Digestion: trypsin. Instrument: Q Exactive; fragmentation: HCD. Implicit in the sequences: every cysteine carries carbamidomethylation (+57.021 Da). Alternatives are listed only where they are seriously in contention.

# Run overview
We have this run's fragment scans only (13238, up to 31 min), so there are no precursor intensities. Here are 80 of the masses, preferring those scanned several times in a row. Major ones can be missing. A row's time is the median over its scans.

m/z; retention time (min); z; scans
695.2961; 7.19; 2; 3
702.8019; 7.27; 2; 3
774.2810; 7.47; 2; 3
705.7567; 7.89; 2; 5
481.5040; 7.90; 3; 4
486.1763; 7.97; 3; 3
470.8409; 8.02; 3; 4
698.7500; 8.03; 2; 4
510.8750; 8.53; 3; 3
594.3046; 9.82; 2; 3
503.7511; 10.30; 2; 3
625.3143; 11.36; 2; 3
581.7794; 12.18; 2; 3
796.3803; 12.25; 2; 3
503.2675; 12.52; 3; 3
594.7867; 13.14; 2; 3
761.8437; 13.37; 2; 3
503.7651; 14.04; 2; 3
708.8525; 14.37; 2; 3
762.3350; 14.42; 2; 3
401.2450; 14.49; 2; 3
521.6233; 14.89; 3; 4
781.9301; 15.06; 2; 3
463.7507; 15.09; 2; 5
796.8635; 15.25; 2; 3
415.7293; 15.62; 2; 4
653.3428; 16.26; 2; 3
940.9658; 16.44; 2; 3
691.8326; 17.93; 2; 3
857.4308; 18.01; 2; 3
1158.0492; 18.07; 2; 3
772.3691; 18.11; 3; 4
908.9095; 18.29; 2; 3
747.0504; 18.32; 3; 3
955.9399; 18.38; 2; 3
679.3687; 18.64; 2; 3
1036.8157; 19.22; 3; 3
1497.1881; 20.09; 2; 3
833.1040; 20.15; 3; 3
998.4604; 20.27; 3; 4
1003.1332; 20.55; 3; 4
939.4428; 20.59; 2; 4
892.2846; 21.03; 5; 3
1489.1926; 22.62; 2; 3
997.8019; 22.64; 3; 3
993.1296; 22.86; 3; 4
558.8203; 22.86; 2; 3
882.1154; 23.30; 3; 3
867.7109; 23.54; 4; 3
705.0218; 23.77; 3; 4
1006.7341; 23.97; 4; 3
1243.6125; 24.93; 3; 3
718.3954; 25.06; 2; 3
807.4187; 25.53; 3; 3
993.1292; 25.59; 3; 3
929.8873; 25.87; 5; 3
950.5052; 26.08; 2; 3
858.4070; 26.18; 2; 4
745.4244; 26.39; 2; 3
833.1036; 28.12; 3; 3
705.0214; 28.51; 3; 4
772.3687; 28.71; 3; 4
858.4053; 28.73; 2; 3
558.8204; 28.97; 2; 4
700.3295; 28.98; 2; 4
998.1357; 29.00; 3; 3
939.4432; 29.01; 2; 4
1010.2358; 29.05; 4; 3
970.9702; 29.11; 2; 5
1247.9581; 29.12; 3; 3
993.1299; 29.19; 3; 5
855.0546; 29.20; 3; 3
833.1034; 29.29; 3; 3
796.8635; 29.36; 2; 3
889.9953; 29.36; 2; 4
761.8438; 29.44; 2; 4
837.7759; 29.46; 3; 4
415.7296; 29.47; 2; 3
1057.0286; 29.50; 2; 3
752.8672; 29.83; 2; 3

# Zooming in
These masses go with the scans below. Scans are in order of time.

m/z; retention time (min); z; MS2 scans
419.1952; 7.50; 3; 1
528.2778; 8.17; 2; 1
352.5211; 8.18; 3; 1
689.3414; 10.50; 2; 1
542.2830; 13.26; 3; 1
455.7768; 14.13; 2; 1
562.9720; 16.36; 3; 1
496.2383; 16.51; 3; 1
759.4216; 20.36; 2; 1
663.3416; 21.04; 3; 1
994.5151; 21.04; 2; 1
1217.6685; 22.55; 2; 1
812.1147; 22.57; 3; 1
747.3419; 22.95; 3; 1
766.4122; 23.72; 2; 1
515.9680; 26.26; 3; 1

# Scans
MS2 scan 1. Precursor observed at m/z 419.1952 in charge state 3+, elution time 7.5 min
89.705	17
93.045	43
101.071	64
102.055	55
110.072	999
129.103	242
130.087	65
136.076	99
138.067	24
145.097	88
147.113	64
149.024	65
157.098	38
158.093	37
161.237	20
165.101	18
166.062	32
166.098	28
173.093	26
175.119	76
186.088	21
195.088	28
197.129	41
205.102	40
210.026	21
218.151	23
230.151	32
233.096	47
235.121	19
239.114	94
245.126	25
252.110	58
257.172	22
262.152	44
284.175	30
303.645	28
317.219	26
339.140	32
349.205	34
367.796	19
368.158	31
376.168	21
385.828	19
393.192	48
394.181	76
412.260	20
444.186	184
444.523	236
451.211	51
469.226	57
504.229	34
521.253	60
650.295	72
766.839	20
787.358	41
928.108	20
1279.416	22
Assignments: y1 +R 175.119 | y2 +S 262.152 | y3 +M 393.192 | y4 +Q 521.253 | y5 +E 650.295 | y6 +H 787.358 | y6^2 394.181 | b2 +HT 239.114 | b4 +MV 469.226 | b5^2 +H 303.645 | y1-NH3 158.093 | y2-NH3 245.126 | y3-NH3 376.168 | y4-NH3 504.229 | b4-H2O 451.211 | internal TM-CO 205.102 | internal TM 233.096 | immonium Q 101.071 | immonium E 102.055 | immonium H 110.072
Best match: HTMVHEQMSR (99%)

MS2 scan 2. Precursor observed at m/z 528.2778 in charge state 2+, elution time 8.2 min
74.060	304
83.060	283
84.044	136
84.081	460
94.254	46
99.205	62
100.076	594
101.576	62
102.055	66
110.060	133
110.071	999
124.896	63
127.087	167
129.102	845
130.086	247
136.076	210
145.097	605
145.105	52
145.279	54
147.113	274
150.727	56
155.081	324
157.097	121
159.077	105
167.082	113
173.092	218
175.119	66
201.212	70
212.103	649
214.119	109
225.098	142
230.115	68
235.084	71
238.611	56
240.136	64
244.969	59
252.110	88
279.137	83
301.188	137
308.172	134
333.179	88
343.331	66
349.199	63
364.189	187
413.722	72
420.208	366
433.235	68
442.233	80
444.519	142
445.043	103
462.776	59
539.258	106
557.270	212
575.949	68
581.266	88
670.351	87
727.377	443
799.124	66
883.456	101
Assignments: y1 +K 147.113 | y3 +GE 333.179 | y4 +S 420.208 | y5 +H 557.270 | y5^2 279.137 | y6 +L 670.351 | y7 +G 727.377 | y7^2 364.189 | y8^2 +V 413.722 | y9 +G 883.456 | y9^2 442.233 | b2 +AT 173.092 | b3 +G 230.115 | y1-H2O 129.102 | y1-NH3 130.086 | y5-H2O 539.258 | y9-H2O^2 433.235 | b2-H2O 155.081 | b3-H2O 212.103 | a2 145.097 | internal GV 157.097 | internal TG 159.077 | internal GVG 214.119 | internal HS 225.098 | internal GLH 308.172 | immonium T 74.060 | immonium E-H2O 84.044 | immonium K-NH3 84.081 | immonium E 102.055 | immonium H 110.071
Best match: ATGVGLHSGEK (99%)

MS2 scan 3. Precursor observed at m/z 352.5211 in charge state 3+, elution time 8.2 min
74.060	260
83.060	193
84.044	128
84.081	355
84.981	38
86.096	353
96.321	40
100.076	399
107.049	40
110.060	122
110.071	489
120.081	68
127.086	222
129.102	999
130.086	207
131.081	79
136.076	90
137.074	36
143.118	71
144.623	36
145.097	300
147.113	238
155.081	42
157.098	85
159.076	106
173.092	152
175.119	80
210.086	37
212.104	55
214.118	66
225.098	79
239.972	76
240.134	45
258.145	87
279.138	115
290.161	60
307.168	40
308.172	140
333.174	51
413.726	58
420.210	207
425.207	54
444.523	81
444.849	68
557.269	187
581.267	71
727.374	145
Same neutral mass as scan 2, at another charge and at about the same time. Shared peaks include that scan's b2, y1, y3, y4, y5, y5^2, y7 and y8^2.
Assignments: y1 +K 147.113 | y1^2 74.060 | y3 +GE 333.174 | y4 +S 420.210 | y5 +H 557.269 | y5^2 279.138 | y7 +GL 727.374 | y8^2 +V 413.726 | b2 +AT 173.092 | y1-H2O 129.102 | y1-NH3 130.086 | y2-H2O 258.145 | b2-H2O 155.081 | b3-H2O 212.104 | a2 145.097 | internal TG-CO 131.081 | internal GV 157.098 | internal TG 159.076 | internal GVG 214.118 | internal HS 225.098 | internal GLH 308.172 | immonium E-H2O 84.044 | immonium K-NH3 84.081 | immonium L/I 86.096 | immonium H 110.071
Best match: ATGVGLHSGEK (99%)

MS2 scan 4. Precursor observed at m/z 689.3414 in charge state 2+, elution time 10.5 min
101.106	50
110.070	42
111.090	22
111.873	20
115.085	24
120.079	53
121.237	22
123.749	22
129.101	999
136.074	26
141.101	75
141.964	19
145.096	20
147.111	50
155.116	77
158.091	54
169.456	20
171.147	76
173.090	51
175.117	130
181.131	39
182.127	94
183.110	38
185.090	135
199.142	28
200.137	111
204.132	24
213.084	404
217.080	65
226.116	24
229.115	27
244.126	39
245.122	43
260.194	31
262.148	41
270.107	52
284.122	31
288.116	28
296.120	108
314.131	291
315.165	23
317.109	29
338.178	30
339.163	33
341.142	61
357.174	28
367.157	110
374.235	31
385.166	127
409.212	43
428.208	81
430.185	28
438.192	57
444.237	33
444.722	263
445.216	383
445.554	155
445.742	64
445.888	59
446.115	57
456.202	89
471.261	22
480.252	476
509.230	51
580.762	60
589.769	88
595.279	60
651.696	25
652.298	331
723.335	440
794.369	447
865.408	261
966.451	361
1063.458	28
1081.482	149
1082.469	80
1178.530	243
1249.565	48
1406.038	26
Assignments: y1 +R 175.117 | y2 +S 262.148 | y3 +F 409.212 | y4 +A 480.252 | y5 +D 595.279 | y6 +G 652.298 | y7 +A 723.335 | y8 +A 794.369 | y9 +A 865.408 | y10 +T 966.451 | y11 +D 1081.482 | y12 +P 1178.530 | y12^2 589.769 | y13 +A 1249.565 | b2 +KA 200.137 | y1-NH3 158.091 | y2-NH3 245.122 | y11-H2O 1063.458 | y12-H2O^2 580.762 | b2-H2O 182.127 | b2-NH3 183.110 | a1 101.106 | internal TA-CO 145.096 | internal TA 173.090 | internal PD-CO 185.090 | internal PD 213.084 | internal DT 217.080 | internal TAA-H2O 226.116 | internal TAA 244.126 | internal DTA-H2O 270.107 | internal APD 284.122 | internal DTA 288.116 | internal PDT-H2O 296.120 | internal PDT 314.131 | internal TAAA 315.165 | internal APDT 385.166 | internal PDTAA 456.202 | immonium F 120.079
Best match: KAPDTAAAGDAFSR (99%)

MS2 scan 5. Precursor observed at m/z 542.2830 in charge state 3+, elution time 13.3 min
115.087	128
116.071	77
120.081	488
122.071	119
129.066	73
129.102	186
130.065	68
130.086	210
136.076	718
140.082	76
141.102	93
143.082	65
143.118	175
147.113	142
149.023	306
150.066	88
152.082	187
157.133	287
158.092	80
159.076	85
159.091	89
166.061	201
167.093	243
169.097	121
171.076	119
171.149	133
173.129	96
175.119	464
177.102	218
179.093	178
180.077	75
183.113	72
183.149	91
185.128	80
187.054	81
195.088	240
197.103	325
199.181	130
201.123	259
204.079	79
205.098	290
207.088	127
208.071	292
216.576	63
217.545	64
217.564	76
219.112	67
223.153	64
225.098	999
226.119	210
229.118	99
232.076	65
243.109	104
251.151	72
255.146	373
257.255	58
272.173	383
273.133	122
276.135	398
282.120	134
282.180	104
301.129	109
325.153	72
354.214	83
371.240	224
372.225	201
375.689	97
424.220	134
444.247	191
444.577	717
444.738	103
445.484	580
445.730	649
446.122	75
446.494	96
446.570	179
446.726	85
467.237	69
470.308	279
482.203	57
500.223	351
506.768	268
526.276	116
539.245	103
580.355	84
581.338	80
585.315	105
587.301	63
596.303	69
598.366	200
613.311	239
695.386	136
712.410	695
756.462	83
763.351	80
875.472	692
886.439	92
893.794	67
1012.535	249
Assignments: y1 +R 175.119 | y2 +P 272.173 | y3 +V 371.240 | y4 +V 470.308 | y5 +Q 598.366 | y6 +N 712.410 | y7 +Y 875.472 | y8 +H 1012.535 | y8^2 506.768 | b2 +SH 225.098 | b3 +G 282.120 | b5 +FA 500.223 | b6 +I 613.311 | b7^2 +H 375.689 | y1-NH3 158.092 | y2-NH3 255.146 | y3-NH3 354.214 | y5-NH3 581.338 | y6-NH3 695.386 | b2-H2O 207.088 | a2 197.103 | a6 585.315 | internal AI-CO 157.133 | internal HG-CO 167.093 | internal GF-CO 177.102 | internal AI 185.128 | internal HG 195.088 | internal GF 205.098 | internal FA 219.112 | internal NQ 243.109 | internal IH 251.151 | internal HY-CO 273.133 | internal GFA 276.135 | internal HY 301.129 | immonium F 120.081 | immonium Y 136.076
Best match: SHGFAIHYNQVVPR (99%)

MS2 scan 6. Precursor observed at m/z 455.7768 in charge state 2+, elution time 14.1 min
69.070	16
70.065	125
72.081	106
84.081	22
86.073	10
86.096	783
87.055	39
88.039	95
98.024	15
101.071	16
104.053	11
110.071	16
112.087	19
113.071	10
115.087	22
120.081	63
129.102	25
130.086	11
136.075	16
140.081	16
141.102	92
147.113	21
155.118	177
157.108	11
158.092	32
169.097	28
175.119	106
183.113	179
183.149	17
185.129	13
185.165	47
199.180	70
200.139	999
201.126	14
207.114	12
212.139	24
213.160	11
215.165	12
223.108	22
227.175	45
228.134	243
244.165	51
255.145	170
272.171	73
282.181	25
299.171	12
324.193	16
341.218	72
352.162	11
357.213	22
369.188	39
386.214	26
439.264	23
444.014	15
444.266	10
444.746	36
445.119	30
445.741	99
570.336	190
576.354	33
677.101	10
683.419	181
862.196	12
Assignments: y1 +R 175.119 | y2 +P 272.171 | y3 +N 386.214 | y5 +IA 570.336 | y6 +L 683.419 | b2 +NI 228.134 | b3 +L 341.218 | y1-H2O 157.108 | y1-NH3 158.092 | y2-NH3 255.145 | y3-NH3 369.188 | b3-NH3 324.193 | a1 87.055 | a2 200.139 | internal IA 185.129 | internal IL-CO 199.180 | internal IL 227.175 | internal IAN 299.171 | immonium P 70.065 | immonium L/I 86.096 | immonium R-NH3 112.087
Best match: NILIANPR (95%)

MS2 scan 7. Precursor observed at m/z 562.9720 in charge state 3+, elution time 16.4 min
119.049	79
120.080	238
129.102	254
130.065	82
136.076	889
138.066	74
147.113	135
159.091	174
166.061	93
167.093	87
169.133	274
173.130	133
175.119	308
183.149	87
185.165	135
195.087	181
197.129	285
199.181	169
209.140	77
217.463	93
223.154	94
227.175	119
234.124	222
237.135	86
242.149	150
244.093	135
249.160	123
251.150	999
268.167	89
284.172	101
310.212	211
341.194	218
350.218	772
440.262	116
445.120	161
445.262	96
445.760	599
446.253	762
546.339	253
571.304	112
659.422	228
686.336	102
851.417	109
Assignments: y1 +K 147.113 | y2 +H 284.172 | y3 +G 341.194 | y4 +V 440.262 | y5 +M 571.304 | y6 +D 686.336 | b2 +LH 251.150 | b3 +V 350.218 | b5 +PV 546.339 | b6 +L 659.422 | y1-H2O 129.102 | a2 223.154 | internal PVL 310.212
Best match: LHVPVLVNEDMVGHK (99%)

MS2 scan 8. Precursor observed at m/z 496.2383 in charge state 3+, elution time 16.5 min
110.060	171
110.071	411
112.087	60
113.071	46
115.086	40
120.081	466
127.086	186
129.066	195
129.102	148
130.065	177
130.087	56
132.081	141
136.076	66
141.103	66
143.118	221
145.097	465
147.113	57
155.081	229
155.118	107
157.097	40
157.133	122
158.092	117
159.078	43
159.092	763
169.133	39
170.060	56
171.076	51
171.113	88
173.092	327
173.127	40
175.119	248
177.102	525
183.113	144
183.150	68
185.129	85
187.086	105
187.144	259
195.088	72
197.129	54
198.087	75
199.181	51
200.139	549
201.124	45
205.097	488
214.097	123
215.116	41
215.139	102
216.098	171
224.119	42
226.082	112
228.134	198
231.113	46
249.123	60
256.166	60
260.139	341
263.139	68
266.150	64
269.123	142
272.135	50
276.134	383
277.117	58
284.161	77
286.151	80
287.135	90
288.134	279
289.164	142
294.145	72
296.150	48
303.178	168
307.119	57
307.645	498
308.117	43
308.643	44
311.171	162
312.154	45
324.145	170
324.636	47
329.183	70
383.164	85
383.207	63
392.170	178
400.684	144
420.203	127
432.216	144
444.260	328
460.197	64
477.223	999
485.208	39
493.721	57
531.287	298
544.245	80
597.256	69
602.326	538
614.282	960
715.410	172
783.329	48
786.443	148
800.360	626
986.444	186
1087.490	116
Assignments: y1 +R 175.119 | y3 +GG 289.164 | y4 +M 420.203 | y5 +G 477.223 | y6 +H 614.282 | y6^2 307.645 | y7 +W 800.360 | y7^2 400.684 | y8 +W 986.444 | y8^2 493.721 | y9 +T 1087.490 | y9^2 544.245 | b2 +AT 173.092 | b3 +N 287.135 | y1-NH3 158.092 | y2-NH3 215.116 | y3-NH3 272.135 | y5-NH3 460.197 | y6-NH3 597.256 | y7-NH3 783.329 | y7-NH3^2 392.170 | y8-NH3^2 485.208 | b2-H2O 155.081 | b3-H2O 269.123 | a2 145.097 | internal IT-CO 187.144 | internal HG 195.088 | internal IT-H2O 197.129 | internal TN-H2O 198.087 | internal NI-CO 200.139 | internal IT 215.139 | internal TN 216.098 | internal NI 228.134 | internal TW-CO 260.139 | internal TW 288.134 | internal WH-CO 296.150 | internal TNI-H2O 311.171 | internal WH 324.145 | internal TNI 329.183 | immonium H 110.071 | immonium R-NH3 112.087 | immonium W 159.092
Best match: ATNITWWHGMGGR (99%)

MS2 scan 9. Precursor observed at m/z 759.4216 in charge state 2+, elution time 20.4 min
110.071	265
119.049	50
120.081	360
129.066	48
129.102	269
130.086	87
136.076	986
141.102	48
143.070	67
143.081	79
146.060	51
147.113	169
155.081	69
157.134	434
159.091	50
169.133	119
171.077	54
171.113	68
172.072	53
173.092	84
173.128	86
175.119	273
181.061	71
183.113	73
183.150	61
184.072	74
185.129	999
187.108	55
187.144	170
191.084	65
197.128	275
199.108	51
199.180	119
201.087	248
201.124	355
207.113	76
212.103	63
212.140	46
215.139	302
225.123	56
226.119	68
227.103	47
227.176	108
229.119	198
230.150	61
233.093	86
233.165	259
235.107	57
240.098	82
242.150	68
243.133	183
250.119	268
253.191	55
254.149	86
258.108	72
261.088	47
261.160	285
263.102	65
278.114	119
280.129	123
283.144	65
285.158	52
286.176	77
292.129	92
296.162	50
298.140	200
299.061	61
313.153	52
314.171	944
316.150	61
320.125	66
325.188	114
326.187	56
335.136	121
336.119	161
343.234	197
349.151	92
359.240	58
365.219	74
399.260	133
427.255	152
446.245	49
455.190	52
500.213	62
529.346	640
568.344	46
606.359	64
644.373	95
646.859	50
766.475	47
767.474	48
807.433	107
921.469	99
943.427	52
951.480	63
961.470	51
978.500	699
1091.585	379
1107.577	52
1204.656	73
Assignments: y1 +R 175.119 | y3 +AI 359.240 | y5 +GL 529.346 | y6 +D 644.373 | y7 +Y 807.433 | y9 +GN 978.500 | y10 +I 1091.585 | b2 +LA 185.129 | b3 +E 314.171 | b4 +I 427.255 | y9-NH3 961.470 | b3-H2O 296.162 | a2 157.134 | a3 286.176 | a4 399.260 | internal IG 171.113 | internal GN 172.072 | internal AE-CO 173.092 | internal II-CO 199.180 | internal AE 201.087 | internal EI-CO 215.139 | internal EI-H2O 225.123 | internal II 227.176 | internal GLA 242.150 | internal EI 243.133 | internal NY-CO 250.119 | internal NY 278.114 | internal IGN 285.158 | internal GNY 335.136 | internal YDG 336.119 | immonium Y 136.076
Best match: LAEIIGNYDGLAIR (99%)

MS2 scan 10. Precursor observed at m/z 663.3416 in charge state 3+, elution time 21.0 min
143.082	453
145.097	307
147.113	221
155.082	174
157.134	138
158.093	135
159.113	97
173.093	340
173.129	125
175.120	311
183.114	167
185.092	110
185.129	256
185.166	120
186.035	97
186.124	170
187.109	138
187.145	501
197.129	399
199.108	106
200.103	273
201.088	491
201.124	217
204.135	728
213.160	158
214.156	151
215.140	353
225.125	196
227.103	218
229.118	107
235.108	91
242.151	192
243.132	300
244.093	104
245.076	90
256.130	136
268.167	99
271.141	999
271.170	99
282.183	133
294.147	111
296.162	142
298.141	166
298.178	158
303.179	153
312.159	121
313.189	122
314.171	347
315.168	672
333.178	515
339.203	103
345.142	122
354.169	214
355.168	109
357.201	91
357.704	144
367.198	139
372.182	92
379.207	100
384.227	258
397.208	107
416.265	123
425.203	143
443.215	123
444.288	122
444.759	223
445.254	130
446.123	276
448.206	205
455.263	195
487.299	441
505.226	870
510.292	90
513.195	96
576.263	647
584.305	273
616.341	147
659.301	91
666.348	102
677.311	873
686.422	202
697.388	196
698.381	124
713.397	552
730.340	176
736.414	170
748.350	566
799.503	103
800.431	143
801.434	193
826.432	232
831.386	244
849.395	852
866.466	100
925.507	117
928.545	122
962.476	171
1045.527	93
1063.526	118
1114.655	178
Assignments: y1 +K 147.113 | y2 +G 204.135 | y3 +E 333.178 | y4 +D 448.206 | y5 +G 505.226 | y6 +A 576.263 | y7 +T 677.311 | y8 +A 748.350 | y9 +T 849.395 | y9^2 425.203 | y10 +I 962.476 | y11 +T 1063.526 | b2 +AA 143.082 | b3 +Q 271.141 | b4 +L 384.227 | b5 +A 455.263 | b6 +E 584.305 | b7 +L 697.388 | b8 +E 826.432 | b9 +V 925.507 | y2-H2O 186.124 | y2-NH3 187.109 | y3-H2O 315.168 | y7-H2O 659.301 | y8-H2O 730.340 | y9-H2O 831.386 | y11-H2O 1045.527 | b4-NH3 367.198 | internal TA-CO 145.097 | internal TA-H2O 155.082 | internal LA-CO 157.134 | internal TA 173.093 | internal VT-CO 173.129 | internal VT-H2O 183.114 | internal LA 185.129 | internal TI-CO 187.145 | internal TI-H2O 197.129 | internal AQ 200.103 | internal AE 201.088 | internal VT 201.124 | internal QL-CO 214.156 | internal TI 215.140 | internal EV 229.118 | internal QL 242.151 | internal AGD 244.093 | internal DE 245.076 | internal LAE-H2O 296.162 | internal AQL 313.189 | internal LAE 314.171 | internal TAGD 345.142 | internal AELE 443.215
Best match: AAQLAELEVTITATAGDEGK (99%)
Likely interfering peptide: LVSVELPTTIVR (2+, m/z 663.90): y1 175.120 | b2 213.160 | y6 686.422 | y7 799.503 | y8 928.545 | y10 1114.655

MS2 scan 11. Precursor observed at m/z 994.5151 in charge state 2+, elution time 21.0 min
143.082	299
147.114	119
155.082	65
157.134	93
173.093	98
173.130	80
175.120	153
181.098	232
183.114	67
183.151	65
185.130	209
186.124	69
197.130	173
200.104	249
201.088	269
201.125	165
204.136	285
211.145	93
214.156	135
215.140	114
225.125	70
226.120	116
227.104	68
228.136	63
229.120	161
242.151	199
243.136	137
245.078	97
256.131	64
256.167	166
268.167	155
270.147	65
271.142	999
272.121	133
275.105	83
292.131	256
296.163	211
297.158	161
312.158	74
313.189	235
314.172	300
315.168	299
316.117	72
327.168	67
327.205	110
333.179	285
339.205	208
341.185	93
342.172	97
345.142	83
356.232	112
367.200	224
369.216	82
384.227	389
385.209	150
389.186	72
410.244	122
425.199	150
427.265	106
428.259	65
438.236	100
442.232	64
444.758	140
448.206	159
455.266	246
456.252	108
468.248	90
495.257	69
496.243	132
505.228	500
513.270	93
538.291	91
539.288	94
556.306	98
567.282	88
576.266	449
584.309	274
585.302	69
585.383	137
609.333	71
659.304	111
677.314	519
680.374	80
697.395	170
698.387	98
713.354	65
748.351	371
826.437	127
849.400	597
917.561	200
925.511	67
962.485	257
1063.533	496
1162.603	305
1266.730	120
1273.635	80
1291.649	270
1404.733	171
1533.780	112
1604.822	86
The same neutral mass as scan 10, at another charge and at about the same time. Recurring here: that scan's y4, y5, y6, y7, y8, y9, y10 and y11.
Assignments: y1 +K 147.114 | y2 +G 204.136 | y3 +E 333.179 | y4 +D 448.206 | y5 +G 505.228 | y6 +A 576.266 | y7 +T 677.314 | y8 +A 748.351 | y9 +T 849.400 | y10 +I 962.485 | y11 +T 1063.533 | y12 +V 1162.603 | y13 +E 1291.649 | y14 +L 1404.733 | y15 +E 1533.780 | y16 +A 1604.822 | b2 +AA 143.082 | b3 +Q 271.142 | b4 +L 384.227 | b5 +A 455.266 | b6 +E 584.309 | b7 +L 697.395 | b8 +E 826.437 | b9 +V 925.511 | y2-H2O 186.124 | y3-H2O 315.168 | y7-H2O 659.304 | y13-H2O 1273.635 | b4-NH3 367.200 | b5-NH3 438.236 | b6-NH3 567.282 | a4 356.232 | internal TA-H2O 155.082 | internal LA-CO 157.134 | internal TA 173.093 | internal VT-CO 173.130 | internal VT-H2O 183.114 | internal LA 185.130 | internal TI-H2O 197.130 | internal AQ 200.104 | internal AE 201.088 | internal VT 201.125 | internal QL-CO 214.156 | internal TI 215.140 | internal EL-H2O 225.125 | internal EV 229.120 | internal QL 242.151 | internal EL 243.136 | internal DE 245.078 | internal LAE-H2O 296.163 | internal AQL 313.189 | internal LAE 314.172 | internal TAGD 345.142 | internal QLAE 442.232
Best match: AAQLAELEVTITATAGDEGK (99%)

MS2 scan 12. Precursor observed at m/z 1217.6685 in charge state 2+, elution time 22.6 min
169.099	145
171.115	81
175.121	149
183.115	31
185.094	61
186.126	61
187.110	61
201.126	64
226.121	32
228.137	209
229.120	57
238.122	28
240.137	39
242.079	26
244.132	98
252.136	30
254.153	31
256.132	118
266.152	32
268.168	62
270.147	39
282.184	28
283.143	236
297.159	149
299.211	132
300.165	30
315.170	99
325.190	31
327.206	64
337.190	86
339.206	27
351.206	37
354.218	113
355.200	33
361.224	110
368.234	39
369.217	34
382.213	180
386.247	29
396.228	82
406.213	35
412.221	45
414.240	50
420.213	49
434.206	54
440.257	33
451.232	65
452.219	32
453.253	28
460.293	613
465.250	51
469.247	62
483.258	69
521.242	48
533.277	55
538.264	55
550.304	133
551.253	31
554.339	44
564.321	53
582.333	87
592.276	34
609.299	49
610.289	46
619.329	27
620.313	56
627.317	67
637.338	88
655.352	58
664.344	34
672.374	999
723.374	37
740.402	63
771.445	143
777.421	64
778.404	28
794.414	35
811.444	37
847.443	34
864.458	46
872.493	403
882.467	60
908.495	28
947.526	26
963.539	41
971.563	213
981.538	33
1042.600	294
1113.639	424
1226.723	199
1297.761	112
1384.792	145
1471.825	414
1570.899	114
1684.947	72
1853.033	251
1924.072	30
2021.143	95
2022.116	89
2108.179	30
Assignments: no ion series assigned
Best match: no reliable match

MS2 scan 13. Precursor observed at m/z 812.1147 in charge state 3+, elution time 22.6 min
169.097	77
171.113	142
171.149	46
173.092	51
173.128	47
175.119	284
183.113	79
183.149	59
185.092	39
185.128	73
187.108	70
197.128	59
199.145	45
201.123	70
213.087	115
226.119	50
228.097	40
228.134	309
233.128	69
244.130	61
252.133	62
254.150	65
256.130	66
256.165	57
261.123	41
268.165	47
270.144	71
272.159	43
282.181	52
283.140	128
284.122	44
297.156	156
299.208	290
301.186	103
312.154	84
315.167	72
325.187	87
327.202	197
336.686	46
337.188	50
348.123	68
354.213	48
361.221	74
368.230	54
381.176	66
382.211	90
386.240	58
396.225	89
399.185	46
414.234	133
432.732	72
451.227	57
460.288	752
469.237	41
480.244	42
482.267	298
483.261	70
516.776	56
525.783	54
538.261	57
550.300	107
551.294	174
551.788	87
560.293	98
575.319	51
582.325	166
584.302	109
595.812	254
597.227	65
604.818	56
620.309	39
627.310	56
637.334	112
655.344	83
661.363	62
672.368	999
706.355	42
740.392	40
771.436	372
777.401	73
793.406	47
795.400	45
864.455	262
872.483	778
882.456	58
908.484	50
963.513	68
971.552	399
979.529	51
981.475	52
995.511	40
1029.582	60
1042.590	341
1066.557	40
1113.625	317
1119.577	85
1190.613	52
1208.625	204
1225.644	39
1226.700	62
Assignments: no ion series assigned
Best match: unknown

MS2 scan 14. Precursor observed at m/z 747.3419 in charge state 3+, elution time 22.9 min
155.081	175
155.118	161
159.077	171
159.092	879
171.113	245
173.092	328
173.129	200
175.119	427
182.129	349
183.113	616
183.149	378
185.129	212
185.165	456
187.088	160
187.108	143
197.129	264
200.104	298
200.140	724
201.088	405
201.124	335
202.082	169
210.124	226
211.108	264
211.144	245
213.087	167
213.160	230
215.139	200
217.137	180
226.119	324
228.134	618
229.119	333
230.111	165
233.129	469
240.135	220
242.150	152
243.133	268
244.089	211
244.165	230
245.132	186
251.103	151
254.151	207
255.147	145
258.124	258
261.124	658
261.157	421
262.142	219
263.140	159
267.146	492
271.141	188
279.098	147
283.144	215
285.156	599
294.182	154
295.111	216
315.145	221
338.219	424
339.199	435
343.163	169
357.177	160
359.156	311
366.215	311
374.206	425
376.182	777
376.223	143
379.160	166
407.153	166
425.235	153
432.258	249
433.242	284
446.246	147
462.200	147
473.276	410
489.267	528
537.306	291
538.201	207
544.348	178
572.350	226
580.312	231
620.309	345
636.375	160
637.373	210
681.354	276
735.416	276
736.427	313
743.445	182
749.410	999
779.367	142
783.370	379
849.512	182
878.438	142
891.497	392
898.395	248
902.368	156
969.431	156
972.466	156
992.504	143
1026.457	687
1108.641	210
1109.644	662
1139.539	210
Assignments: y2 +DK 262.142 | y3 +N 376.182 | y4 +I 489.267 | y4^2 245.132 | y5 +M 620.309 | y6 +Y 783.370 | y7 +D 898.395 | y8 +A 969.431 | y9 +G 1026.457 | y10 +I 1139.539 | b2 +AE 201.088 | b8 902.368 | y3-NH3 359.156 | a2 173.092 | immonium W 159.092
Best match: AENSWGWAAQIGADYMINDK (99%)
Likely interfering peptide: QVGVPYIVVYLNK (2+, m/z 746.43): b2 228.134 | y2 261.157 | b3 285.156 | y4 537.306 | y5 636.375 | y9 1108.641

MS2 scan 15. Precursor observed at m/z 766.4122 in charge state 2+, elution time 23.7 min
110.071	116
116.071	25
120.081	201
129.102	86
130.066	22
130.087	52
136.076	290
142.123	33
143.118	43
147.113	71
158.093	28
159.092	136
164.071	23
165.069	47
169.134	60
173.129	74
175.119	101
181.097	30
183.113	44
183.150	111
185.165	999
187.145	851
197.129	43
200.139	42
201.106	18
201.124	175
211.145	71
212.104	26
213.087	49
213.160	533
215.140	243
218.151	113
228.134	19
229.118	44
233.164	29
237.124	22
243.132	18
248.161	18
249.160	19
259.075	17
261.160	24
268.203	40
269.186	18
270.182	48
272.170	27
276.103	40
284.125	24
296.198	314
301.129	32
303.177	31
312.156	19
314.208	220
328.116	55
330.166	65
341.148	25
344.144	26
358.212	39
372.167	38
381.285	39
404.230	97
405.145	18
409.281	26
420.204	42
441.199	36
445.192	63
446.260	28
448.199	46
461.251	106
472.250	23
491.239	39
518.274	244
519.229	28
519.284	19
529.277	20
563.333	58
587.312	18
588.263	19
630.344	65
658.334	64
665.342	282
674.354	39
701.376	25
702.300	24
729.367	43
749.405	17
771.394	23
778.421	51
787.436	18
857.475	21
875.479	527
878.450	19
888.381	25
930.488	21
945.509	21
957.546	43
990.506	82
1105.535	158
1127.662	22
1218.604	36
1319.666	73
Assignments: y1 +K 147.113 | y2 +A 218.151 | y3 +W 404.230 | y4 +G 461.251 | y5 +G 518.274 | y6 +F 665.342 | y7 +I 778.421 | y8 +P 875.479 | y9 +D 990.506 | y10 +D 1105.535 | y12 +TI 1319.666 | b2 +LV 213.160 | b3 +T 314.208 | y1-H2O 129.102 | y1-NH3 130.087 | y2-H2O 200.139 | y2-NH3 201.124 | b3-H2O 296.198 | b4-H2O 409.281 | a2 185.165 | internal PI-CO 183.150 | internal TI-CO 187.145 | internal TI-H2O 197.129 | internal PI 211.145 | internal DP 213.087 | internal TI 215.140 | internal ID 229.118 | internal IF-CO 233.164 | internal IF 261.160 | internal GGW 301.129 | internal TID-H2O 312.156 | internal DDP 328.116 | internal TID 330.166 | internal IDD 344.144 | internal PIF 358.212 | internal GGWA 372.167 | internal IDDP 441.199 | internal TIDD 445.192 | internal FGGW 448.199 | internal PIFGGW 658.334 | immonium F 120.081 | immonium W 159.092
Best match: LVTIDDPIFGGWAK (99%)

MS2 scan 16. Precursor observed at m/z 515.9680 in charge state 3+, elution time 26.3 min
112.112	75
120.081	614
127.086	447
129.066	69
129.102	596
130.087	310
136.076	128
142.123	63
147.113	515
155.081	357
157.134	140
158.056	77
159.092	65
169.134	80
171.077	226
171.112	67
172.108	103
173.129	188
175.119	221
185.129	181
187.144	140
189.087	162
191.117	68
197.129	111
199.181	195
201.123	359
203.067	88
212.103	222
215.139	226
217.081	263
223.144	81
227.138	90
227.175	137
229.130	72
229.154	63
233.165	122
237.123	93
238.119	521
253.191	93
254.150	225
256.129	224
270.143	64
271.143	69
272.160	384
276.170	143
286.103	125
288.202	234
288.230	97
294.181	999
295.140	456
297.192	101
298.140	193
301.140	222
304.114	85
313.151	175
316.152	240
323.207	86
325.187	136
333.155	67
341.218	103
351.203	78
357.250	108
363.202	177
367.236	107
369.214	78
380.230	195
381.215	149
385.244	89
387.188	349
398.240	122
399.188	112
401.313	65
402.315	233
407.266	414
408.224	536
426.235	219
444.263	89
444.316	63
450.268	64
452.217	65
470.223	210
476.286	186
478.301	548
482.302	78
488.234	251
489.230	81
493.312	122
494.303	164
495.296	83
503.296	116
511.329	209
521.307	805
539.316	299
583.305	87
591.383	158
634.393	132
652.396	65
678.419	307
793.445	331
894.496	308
Assignments: y1 +K 147.113 | y2 +F 294.181 | y3 +I 407.266 | y4 +A 478.301 | y5 +L 591.383 | y6 +S 678.419 | y7 +D 793.445 | y8 +T 894.496 | b2 +GP 155.081 | b3 +G 212.103 | b4 +T 313.151 | b5 +L 426.235 | b6 +L 539.316 | b7 +I 652.396 | y1-H2O 129.102 | y1-NH3 130.087 | y2-H2O 276.170 | b4-H2O 295.140 | b5-H2O 408.224 | b6-H2O 521.307 | b7-H2O 634.393 | a2 127.086 | a5 398.240 | internal LA-CO 157.134 | internal SL-CO 173.129 | internal LA 185.129 | internal TL-CO 187.144 | internal TD-CO 189.087 | internal TL-H2O 197.129 | internal LL-CO 199.181 | internal SL 201.123 | internal DS 203.067 | internal TL 215.139 | internal TD 217.081 | internal LL 227.175 | internal PGT-H2O 238.119 | internal GTL-H2O 254.150 | internal PGT 256.129 | internal GTL 272.160 | internal TDS-H2O 286.103 | internal DSL-H2O 298.140 | internal TDS 304.114 | internal DSL 316.152 | internal PGTL 369.214 | internal GTLL 385.244 | internal DSLA 387.188 | immonium F 120.081
Best match: GPGTLLITDSLAIFK (99%)

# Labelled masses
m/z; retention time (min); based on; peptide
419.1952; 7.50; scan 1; HTMVHEQMSR
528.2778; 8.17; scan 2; ATGVGLHSGEK
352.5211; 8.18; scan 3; ATGVGLHSGEK
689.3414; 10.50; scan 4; KAPDTAAAGDAFSR
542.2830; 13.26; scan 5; SHGFAIHYNQVVPR
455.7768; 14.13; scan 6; NILIANPR
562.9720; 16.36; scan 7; LHVPVLVNEDMVGHK
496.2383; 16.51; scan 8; ATNITWWHGMGGR
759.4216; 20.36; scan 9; LAEIIGNYDGLAIR
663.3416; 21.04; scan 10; AAQLAELEVTITATAGDEGK
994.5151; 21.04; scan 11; AAQLAELEVTITATAGDEGK
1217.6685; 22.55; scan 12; unassigned
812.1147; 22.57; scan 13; unassigned
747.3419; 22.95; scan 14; AENSWGWAAQIGADYMINDK
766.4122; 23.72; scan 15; LVTIDDPIFGGWAK
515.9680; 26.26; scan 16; GPGTLLITDSLAIFK